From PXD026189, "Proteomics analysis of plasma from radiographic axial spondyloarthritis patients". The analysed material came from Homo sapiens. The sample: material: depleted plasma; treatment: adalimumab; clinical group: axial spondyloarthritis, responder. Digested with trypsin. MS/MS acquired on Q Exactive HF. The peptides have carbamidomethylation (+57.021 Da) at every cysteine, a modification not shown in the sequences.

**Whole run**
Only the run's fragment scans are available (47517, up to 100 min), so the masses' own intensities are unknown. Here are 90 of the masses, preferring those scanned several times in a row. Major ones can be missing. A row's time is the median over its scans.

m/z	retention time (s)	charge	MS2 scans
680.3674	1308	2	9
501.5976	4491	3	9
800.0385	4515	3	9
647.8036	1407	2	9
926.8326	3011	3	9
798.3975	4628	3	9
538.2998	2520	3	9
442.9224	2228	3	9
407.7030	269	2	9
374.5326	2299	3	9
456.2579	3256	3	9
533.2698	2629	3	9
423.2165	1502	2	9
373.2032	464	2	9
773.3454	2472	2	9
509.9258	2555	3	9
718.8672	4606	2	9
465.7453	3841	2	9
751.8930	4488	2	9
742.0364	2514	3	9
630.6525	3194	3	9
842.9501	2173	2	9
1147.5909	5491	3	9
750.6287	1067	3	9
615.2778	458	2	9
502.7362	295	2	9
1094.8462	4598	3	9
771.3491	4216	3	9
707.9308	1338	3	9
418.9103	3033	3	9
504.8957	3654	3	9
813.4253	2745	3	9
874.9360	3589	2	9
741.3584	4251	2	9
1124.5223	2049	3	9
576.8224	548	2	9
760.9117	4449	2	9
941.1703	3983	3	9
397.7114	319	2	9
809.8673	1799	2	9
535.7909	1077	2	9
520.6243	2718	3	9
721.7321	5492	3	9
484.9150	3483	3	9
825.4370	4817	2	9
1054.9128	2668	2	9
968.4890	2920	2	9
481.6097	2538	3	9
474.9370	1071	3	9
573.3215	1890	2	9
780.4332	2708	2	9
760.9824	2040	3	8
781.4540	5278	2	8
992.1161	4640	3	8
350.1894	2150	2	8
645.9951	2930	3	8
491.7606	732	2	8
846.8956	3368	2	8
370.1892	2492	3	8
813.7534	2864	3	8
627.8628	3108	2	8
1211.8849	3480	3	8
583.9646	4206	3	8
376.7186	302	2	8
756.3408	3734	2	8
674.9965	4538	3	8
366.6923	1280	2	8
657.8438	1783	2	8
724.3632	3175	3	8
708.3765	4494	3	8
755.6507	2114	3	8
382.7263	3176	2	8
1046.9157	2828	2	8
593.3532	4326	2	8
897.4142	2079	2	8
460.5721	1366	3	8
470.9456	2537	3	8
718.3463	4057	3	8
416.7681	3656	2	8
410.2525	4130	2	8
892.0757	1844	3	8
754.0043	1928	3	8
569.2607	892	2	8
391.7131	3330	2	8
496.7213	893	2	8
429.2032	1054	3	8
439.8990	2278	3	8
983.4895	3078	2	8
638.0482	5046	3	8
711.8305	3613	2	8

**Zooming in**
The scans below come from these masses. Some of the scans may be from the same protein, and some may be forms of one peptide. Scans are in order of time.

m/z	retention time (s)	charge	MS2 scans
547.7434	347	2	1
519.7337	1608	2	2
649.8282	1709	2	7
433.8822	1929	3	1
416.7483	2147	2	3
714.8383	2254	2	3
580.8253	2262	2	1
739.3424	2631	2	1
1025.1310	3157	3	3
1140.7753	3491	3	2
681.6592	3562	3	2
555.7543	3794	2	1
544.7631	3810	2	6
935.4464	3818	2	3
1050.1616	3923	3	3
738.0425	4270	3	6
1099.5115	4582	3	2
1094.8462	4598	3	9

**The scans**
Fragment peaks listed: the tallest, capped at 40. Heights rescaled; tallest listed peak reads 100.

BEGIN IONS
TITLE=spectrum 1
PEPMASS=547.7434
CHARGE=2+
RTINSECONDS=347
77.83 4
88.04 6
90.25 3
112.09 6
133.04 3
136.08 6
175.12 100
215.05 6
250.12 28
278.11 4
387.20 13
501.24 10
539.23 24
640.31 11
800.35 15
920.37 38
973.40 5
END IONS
Ions assigned: y1 (175.12); y3 (387.20); y4 (501.24); b2 (278.11); b7 (920.37); y5-NH3 (640.31); y6-NH3 (800.35); a2 (250.12); precursor-NH3^2 (539.23); imm. D (88.04); imm. R-NH3 (112.09); imm. C(cam) (133.04); imm. Y (136.08)
Peptide: NYCRNPDR (prob. 0.95)
Protein: Plasminogen (PLG, P00747) (or a close relative)

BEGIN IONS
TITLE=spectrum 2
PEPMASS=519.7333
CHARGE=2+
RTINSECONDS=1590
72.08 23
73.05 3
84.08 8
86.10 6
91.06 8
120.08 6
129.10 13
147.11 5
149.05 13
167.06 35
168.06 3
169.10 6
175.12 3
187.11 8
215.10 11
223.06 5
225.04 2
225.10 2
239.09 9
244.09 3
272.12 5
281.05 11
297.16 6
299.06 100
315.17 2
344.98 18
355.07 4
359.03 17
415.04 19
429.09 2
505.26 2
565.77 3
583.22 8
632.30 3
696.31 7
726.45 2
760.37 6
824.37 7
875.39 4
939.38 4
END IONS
Ions assigned: y1 (147.11); y4 (583.22); y5 (696.31); y7 (824.37); y8 (939.38); b2 (215.10); b3 (272.12); y1-H2O (129.10); y5-CH4SO (632.30); y8-CH4SO (875.39); a2 (187.11); internal DGA (244.09); imm. V (72.08); imm. K-NH3 (84.08); imm. L/I (86.10)
Peptide: VDGALCM(ox)EK (prob. 0.99)
Protein: Hemopexin (HPX, P02790)

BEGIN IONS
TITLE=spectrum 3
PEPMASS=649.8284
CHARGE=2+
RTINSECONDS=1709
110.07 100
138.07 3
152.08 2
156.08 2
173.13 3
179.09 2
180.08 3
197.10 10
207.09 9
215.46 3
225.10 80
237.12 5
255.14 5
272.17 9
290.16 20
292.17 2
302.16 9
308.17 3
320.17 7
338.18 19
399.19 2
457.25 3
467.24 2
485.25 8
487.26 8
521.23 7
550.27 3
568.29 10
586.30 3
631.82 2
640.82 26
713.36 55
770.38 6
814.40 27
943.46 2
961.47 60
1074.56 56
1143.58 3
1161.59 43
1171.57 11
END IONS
Ions assigned: y2 (272.17); y4 (487.26); y6 (713.36); y7 (814.40); y8 (961.47); y9 (1074.56); y10 (1161.59); b2 (225.10); b3 (338.18); b4 (485.25); b5 (586.30); y2-NH3 (255.14); y8-H2O (943.46); y10-H2O (1143.58); b2-H2O (207.09); b3-H2O (320.17); b4-H2O (467.24); b5-H2O (568.29); a2 (197.10); a4 (457.25); precursor-H2O^2 (640.82); imm. H (110.07)
Peptide: HSIFTPETNPR (prob. 0.99)
Protein: Plasminogen (PLG, P00747)

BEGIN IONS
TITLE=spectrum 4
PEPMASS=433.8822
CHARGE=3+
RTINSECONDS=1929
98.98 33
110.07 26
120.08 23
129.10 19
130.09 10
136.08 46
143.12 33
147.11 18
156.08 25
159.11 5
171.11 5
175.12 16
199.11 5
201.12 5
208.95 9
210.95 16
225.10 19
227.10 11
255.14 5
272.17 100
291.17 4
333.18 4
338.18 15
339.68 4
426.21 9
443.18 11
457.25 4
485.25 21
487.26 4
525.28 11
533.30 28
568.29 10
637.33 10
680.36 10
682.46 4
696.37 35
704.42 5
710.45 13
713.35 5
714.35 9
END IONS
Relative to scan 3, this peptide measures about 0.98 Da heavier. Recurring here: that scan's b2, b3, b4 and y2. Moved by the same mass: that scan's y6 to 714.35.
Ions assigned: y1 (175.12); y2 (272.17); y6 (714.35); b2 (225.10); b3 (338.18); b4 (485.25); y2-NH3 (255.14); b5-H2O (568.29); b6-H2O^2 (333.18); a4 (457.25); internal PETN(deam) (443.18); imm. H (110.07); imm. F (120.08)
Peptide: HSIFTPETN(deam)PR (prob. 0.75)
Protein: Plasminogen (PLG, P00747), if the peptide is right

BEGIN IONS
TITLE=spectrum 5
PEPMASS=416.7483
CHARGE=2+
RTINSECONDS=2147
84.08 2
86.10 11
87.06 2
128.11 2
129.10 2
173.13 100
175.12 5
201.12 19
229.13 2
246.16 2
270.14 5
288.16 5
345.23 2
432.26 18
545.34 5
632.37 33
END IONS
Ions assigned: y1 (175.12); y2 (246.16); y3 (345.23); y4 (432.26); y5 (545.34); y6 (632.37); b2 (201.12); b3 (288.16); y2-NH3 (229.13); b3-H2O (270.14); a2 (173.13); imm. L/I (86.10)
Peptide: SISISVAR (prob. 0.99)
Protein: Keratin, type II cytoskeletal 1 (KRT1, P04264) (or a close relative), a common contaminant

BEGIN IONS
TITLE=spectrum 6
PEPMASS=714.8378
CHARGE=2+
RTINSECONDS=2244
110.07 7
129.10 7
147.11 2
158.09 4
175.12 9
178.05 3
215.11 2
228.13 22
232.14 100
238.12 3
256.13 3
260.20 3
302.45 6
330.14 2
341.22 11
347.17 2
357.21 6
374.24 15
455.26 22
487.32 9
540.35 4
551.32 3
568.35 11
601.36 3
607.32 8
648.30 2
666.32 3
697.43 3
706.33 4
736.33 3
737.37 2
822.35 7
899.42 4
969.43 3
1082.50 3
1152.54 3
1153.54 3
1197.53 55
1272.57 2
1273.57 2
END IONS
Ions assigned: y1 (175.12); y2 (232.14); y3 (347.17); y5 (607.32); y7 (899.42); b6 (822.35); b7 (969.43); b8 (1082.50); b9 (1197.53); y1-NH3 (158.09); y2-NH3 (215.11); y3-NH3 (330.14); y9-NH3 (1152.54); precursor-NH3^2 (706.33); y9-NH3 M+1 (1153.54)
Peptide: VCNRYEFLN(deam)GR (prob. 0.99)
Protein: Plasminogen (PLG, P00747)

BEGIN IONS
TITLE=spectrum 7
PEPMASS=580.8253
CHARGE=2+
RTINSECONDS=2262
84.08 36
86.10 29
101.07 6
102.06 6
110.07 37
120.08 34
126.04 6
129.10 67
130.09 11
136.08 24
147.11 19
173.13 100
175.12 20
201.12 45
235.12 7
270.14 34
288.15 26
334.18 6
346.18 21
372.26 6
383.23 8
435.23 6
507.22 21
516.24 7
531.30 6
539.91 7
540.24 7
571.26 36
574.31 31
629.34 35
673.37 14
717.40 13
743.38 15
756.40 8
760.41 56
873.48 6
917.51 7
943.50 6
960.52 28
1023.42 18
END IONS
Against scan 5, the neutral mass is about 328.15 Da heavier. Shared peaks include that scan's b2, b3 and y1. Shifted by that mass: that scan's y2 to 574.31 (y6 here), y3 to 673.37 (y7 here), y4 to 760.41 (y8 here), y5 to 873.48 (y9 here), y6 to 960.52 (y10 here).
Ions assigned: y1 (175.12); y4 (346.18); y6 (574.31); y7 (673.37); y8 (760.41); y9 (873.48); y10 (960.52); b2 (201.12); b3 (288.15); y8-NH3 (743.38); y10-NH3 (943.50); b3-H2O (270.14); b4-H2O (383.23); a2 (173.13); imm. L/I (86.10)
Peptide: SISISVAR(cit)GGGR (prob. 0.90)
Protein: Keratin, type II cytoskeletal 1 (KRT1, P04264) (or a close relative), a common contaminant

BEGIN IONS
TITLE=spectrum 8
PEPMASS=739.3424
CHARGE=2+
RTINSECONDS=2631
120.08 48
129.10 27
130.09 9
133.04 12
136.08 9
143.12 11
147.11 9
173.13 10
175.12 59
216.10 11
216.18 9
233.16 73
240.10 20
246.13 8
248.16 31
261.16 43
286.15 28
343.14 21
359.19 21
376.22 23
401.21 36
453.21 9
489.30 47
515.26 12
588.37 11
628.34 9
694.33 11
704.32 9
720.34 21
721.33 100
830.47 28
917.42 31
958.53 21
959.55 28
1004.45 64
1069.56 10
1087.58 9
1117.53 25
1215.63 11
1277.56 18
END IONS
Ions assigned: y1 (175.12); y3 (401.21); y4 (515.26); y5 (628.34); y7 (917.42); y8 (1004.45); y9 (1117.53); y10 (1277.56); y2-H2O (286.15); b3-H2O (343.14); a2 (173.13); imm. C(cam) (133.04)
Peptide: VTCLSCELNPER (prob. 0.99)
Protein: Dipeptidyl peptidase 4 (DPP4, P27487)
Probable second peptide in the scan: FLEQQNQVLQTK, charge 2, m/z 738.40; its peaks: y1 (147.11); y2 (248.16); b2 (261.16); y3 (376.22); y4 (489.30); y5 (588.37); y8 (958.53); y10 (1215.63)

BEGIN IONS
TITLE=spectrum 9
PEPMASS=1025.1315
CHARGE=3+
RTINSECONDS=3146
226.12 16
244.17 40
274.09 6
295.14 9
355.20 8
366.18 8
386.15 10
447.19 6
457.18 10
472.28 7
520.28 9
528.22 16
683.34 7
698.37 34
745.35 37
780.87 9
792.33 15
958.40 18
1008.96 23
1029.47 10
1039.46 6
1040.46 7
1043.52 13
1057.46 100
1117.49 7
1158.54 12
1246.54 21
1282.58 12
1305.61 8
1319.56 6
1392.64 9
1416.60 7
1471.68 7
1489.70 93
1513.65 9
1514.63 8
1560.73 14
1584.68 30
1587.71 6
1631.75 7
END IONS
Ions assigned: y2 (244.17); y4 (472.28); y6 (698.37); y9 (1043.52); y10 (1158.54); y11 (1305.61); y12 (1392.64); y13 (1489.70); y13^2 (745.35); y14 (1560.73); y14^2 (780.87); y18^2 (1008.96); y24^2 (1416.60); b4 (520.28); b5 (683.34); b7 (958.40); b8 (1057.46); b10 (1282.58); b12 (1513.65); b13 (1584.68); y3-H2O (355.20); y13-H2O (1471.68); b8-H2O (1039.46); a8 (1029.47); internal PQ (226.12); internal PQC (386.15); internal PSFD (447.19); internal PQCA (457.18); internal PQCAA (528.22); b8-H2O M+1 (1040.46)
Peptide: KLYDYCDVPQCAAPSFDCGKPQ(deam)VEPK (prob. 0.98)
Protein: Plasminogen (PLG, P00747)

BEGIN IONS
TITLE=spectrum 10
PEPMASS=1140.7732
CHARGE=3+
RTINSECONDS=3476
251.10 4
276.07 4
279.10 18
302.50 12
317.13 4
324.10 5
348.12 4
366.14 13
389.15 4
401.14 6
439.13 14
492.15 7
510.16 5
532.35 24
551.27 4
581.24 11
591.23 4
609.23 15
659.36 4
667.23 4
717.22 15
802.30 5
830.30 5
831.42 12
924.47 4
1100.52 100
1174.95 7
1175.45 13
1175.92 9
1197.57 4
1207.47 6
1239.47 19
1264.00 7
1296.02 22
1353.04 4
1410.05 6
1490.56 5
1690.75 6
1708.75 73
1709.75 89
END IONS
Ions assigned: y5 (532.35); y8 (924.47); y11 (1197.57); y19^2 (1174.95); y20^2 (1239.47); y21^2 (1296.02); y23^2 (1410.05); b2 (279.10); b5 (717.22); b6 (830.30); b11 (1490.56); y20-CH4SO^2 (1207.47); y21-CH4SO^2 (1264.00); a2 (251.10); a6 (802.30); internal CDI (389.15); internal DYC (439.13); y19^2 M+1 (1175.45)
Peptide: YDYCDILECEEECM(ox)HCSGENYDGKISK (prob. 0.90)
Protein: Plasminogen (PLG, P00747)

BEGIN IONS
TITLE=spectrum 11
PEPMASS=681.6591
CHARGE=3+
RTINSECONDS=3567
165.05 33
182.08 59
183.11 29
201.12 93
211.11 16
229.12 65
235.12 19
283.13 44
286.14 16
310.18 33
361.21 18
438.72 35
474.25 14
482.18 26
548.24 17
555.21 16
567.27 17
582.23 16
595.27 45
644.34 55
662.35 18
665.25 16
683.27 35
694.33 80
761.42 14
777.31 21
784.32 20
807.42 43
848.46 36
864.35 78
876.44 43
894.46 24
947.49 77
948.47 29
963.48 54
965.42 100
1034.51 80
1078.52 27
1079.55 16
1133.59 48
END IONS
Ions assigned: y1 (182.08); y2 (283.13); y5 (548.24); y7 (777.31); y8 (864.35); b4 (482.18); b5 (595.27); b6 (694.33); b7 (807.42); b8 (894.46); b8-H2O (876.44); b8-H2O^2 (438.72); b9-H2O (947.49); a5 (567.27)
Peptide: CSPHLVLSALTSDNHGATY (prob. 0.99)
Protein: Hemopexin (HPX, P02790)

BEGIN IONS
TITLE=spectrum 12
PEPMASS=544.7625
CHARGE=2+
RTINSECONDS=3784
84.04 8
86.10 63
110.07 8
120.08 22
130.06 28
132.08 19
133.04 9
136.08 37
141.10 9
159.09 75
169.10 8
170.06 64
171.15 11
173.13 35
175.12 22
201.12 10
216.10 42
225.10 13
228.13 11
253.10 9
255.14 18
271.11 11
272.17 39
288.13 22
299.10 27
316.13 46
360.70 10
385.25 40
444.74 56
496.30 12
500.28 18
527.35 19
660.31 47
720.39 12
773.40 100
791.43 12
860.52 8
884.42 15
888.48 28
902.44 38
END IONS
Ions assigned: y1 (175.12); y2 (272.17); y3 (385.25); y4 (500.28); y5 (660.31); y6 (773.40); y7 (902.44); b2 (316.13); y2-NH3 (255.14); y7-H2O (884.42); a2 (288.13); imm. E-H2O (84.04); imm. L/I (86.10); imm. C(cam) (133.04); imm. W (159.09)
Peptide: WELCDIPR (prob. 0.99)
Protein: Plasminogen (PLG, P00747)

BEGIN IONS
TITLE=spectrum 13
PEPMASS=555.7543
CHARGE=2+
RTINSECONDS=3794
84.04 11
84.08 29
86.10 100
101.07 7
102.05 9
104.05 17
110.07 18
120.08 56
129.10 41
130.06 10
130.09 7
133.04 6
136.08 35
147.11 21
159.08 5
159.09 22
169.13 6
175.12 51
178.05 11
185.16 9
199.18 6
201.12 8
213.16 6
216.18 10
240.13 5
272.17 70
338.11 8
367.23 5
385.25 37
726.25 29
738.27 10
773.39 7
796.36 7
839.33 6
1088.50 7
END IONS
Against scan 12, this peptide measures about 21.98 Da heavier. Shared peaks include scan 12's y1, y2, y3 and y6. Moved by the same mass: that scan's b2 to 338.11.
Ions assigned: y1 (175.12); y2 (272.17); y3 (385.25); y6 (773.39); b2 (338.11); b5 (726.25); b6 (839.33); imm. L/I (86.10); imm. C(cam) (133.04); imm. W (159.09)
Peptide: WELCDIPR with a sodium ion in place of a proton (+21.982 Da); the site is not settled (prob. 0.90)
Protein: Plasminogen (PLG, P00747)

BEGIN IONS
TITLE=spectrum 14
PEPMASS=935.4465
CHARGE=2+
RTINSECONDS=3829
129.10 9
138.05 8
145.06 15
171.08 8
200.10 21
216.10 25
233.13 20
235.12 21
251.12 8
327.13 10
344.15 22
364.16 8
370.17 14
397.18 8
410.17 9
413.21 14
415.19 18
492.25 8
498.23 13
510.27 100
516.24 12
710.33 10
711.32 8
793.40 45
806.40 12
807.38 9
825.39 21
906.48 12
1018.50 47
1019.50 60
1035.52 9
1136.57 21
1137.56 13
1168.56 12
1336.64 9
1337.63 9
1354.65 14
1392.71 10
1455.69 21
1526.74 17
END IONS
Ions assigned: y3 (413.21); y4 (510.27); y6 (793.40); y7 (906.48); y8 (1035.52); y9 (1136.57); y10 (1354.65); y11 (1455.69); y12 (1526.74); b2 (145.06); b3 (216.10); b4 (344.15); b5 (415.19); b6 (516.24); y1-H2O (129.10); y4-H2O (492.25); y8-NH3 (1018.50); y10-H2O (1336.64); y10-NH3 (1337.63); b4-NH3 (327.13); b5-H2O (397.18); b6-H2O (498.23); internal AQ (200.10); internal PH (235.12); internal PHE (364.16); y8-NH3 M+1 (1019.50)
Peptide: SGAQATW(diox)TELPWPHEK (prob. 0.90)
Protein: Hemopexin (HPX, P02790)

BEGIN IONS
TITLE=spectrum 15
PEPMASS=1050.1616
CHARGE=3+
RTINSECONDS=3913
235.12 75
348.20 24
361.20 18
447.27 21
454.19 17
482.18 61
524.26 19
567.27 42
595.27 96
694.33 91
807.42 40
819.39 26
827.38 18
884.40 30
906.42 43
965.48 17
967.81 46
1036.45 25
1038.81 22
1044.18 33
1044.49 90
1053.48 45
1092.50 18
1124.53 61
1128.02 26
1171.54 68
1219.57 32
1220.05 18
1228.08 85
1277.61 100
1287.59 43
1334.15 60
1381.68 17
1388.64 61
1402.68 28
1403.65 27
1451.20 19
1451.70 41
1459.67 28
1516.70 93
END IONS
Against scan 11, the neutral mass is about 1105.51 Da heavier. The peaks in common include scan 11's b4, b5, b6 and b7. Shifted by that mass: scan 11's y1 to 1287.59 (y10 here), y2 to 1388.64 (y11 here).
Ions assigned: y2 (361.20); y3 (524.26); y6 (819.39); y7 (906.42); y8 (1053.48); y9 (1124.53); y10 (1287.59); y11 (1388.64); y12 (1459.67); y13 (1516.70); y14^2 (827.38); y15^2 (884.40); y19^2 (1092.50); y20^2 (1128.02); y21^2 (1171.54); y22^2 (1228.08); y23^2 (1277.61); y24^2 (1334.15); y25^2 (1402.68); y26^2 (1451.20); y26^3 (967.81); b4 (482.18); b5 (595.27); b6 (694.33); b7 (807.42); b9 (965.48); b13 (1381.68); y8-NH3 (1036.45); y22-NH3^2 (1219.57); a4 (454.19); a5 (567.27); precursor-NH3^3 (1044.49); internal PH (235.12); internal PHL (348.20); internal PHLV (447.27); y26^2 M+1 (1451.70)
Peptide: CSPHLVLSALTSDNHGATYAFSGTHYWR (prob. 0.99)
Protein: Hemopexin (HPX, P02790)

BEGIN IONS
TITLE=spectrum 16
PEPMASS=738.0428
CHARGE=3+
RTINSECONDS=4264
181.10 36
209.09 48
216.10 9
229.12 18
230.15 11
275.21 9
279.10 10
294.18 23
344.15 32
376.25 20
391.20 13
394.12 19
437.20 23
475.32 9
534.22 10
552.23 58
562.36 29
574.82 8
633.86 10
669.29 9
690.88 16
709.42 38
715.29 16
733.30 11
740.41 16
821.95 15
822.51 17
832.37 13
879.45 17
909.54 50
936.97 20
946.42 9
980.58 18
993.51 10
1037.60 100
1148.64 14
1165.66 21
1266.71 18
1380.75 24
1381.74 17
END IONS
Ions assigned: y2 (275.21); y3 (376.25); y4 (475.32); y5 (562.36); y6 (709.42); y7 (822.51); y8 (909.54); y9 (980.58); y10 (1037.60); y11 (1165.66); y12 (1266.71); y12^2 (633.86); y13 (1380.75); y13^2 (690.88); y14^2 (740.41); y15^2 (821.95); y16^2 (879.45); y17^2 (936.97); y18^2 (993.51); b6 (733.30); b7 (832.37); b8 (946.42); y11-NH3 (1148.64); y11-NH3^2 (574.82); b2-H2O (209.09); b4-H2O (437.20); b5-H2O (552.23); b6-H2O (715.29); internal NT (216.10); internal LD (229.12); internal TK (230.15); internal DY (279.10); internal LDD (344.15); internal DDY (394.12)
Peptide: EPLDDYVNTQGASLFSVTKK (prob. 0.99)
Protein: Plasminogen (PLG, P00747)

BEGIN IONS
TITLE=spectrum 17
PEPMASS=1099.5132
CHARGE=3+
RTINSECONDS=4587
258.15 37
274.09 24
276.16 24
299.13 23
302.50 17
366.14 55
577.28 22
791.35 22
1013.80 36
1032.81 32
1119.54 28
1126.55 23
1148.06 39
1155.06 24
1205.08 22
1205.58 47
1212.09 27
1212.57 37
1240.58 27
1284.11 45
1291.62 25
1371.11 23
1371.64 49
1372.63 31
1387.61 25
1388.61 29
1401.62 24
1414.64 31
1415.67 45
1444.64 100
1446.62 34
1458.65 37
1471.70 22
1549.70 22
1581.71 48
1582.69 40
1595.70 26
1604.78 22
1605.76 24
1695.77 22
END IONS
Ions assigned: none
Peptide: no reliable match

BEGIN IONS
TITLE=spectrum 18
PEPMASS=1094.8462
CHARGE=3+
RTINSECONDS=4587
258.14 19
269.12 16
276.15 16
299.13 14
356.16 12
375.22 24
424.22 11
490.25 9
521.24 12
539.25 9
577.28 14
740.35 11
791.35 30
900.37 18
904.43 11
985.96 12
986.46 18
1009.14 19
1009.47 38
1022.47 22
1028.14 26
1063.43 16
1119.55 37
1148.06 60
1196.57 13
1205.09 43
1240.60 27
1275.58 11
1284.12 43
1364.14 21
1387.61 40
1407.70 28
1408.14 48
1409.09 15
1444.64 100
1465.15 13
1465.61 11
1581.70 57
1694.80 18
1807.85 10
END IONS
Ions assigned: y2 (276.15); y3 (375.22); y4 (490.25); y5 (577.28); y6 (740.35); y7 (900.37); y8 (1063.43); y11 (1387.61); y12 (1444.64); y13 (1581.70); y13^2 (791.35); y14 (1694.80); y15 (1807.85); y15^2 (904.43); y16^2 (985.96); y19^2 (1119.55); y20^2 (1148.06); y21^2 (1205.09); y22^2 (1240.60); y23^2 (1284.12); y24^2 (1364.14); y27^3 (1009.14); y28^3 (1028.14); b3 (258.14); y21-NH3^2 (1196.57); y23-NH3^2 (1275.58); b6-NH3 (539.25); internal GPN (269.12); internal PNS (299.13); internal GPNS (356.16); y16^2 M+1 (986.46); y27^3 M+1 (1009.47)
Peptide: SLGPNSCSANGPGLYLIHGPNLYCYSDVEK (prob. 0.99)
Protein: Hemopexin (HPX, P02790)

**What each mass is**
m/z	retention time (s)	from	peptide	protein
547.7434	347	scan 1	NYCRNPDR	PLG (or a close relative)
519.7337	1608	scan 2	VDGALCM(ox)EK	HPX
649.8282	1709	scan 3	HSIFTPETNPR	PLG
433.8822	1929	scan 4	HSIFTPETN(deam)PR (uncertain)	PLG, if the peptide is right
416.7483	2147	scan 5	SISISVAR	KRT1 (or a close relative), a contaminant
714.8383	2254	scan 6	VCNRYEFLN(deam)GR	PLG
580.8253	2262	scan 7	SISISVAR(cit)GGGR	KRT1 (or a close relative), a contaminant
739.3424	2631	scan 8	VTCLSCELNPER	DPP4
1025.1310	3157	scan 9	KLYDYCDVPQCAAPSFDCGKPQ(deam)VEPK	PLG
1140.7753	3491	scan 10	YDYCDILECEEECM(ox)HCSGENYDGKISK	PLG
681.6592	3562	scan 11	CSPHLVLSALTSDNHGATY	HPX
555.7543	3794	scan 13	WELCDIPR with a sodium ion in place of a proton (+21.982 Da); the site is not settled	PLG
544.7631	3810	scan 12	WELCDIPR	PLG
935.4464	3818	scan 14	SGAQATW(diox)TELPWPHEK	HPX
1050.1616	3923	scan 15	CSPHLVLSALTSDNHGATYAFSGTHYWR	HPX
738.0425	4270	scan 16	EPLDDYVNTQGASLFSVTKK	PLG
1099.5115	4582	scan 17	not assigned	-
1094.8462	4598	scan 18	SLGPNSCSANGPGLYLIHGPNLYCYSDVEK	HPX

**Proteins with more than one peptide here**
- Scans 1, 3, 6, 9, 10, 12, 13 and 16: 7 peptides of Plasminogen (PLG, P00747). These scans cover residues 20-39, 173-199, 232-239, 254-261, 513-523, 550-575 and 728-738 of its 810 residues. 1 of the peptides could also come from a close relative. Scan 4 may belong here too.
- Scans 2, 11, 14, 15 and 18: 5 peptides of Hemopexin (HPX, P02790). These scans cover residues 257-284 and 387-441 of its 462 residues.
- Scans 5 and 7: 2 peptides of Keratin, type II cytoskeletal 1 (KRT1, P04264), a common contaminant. These scans cover residues 75-86 of its 644 residues.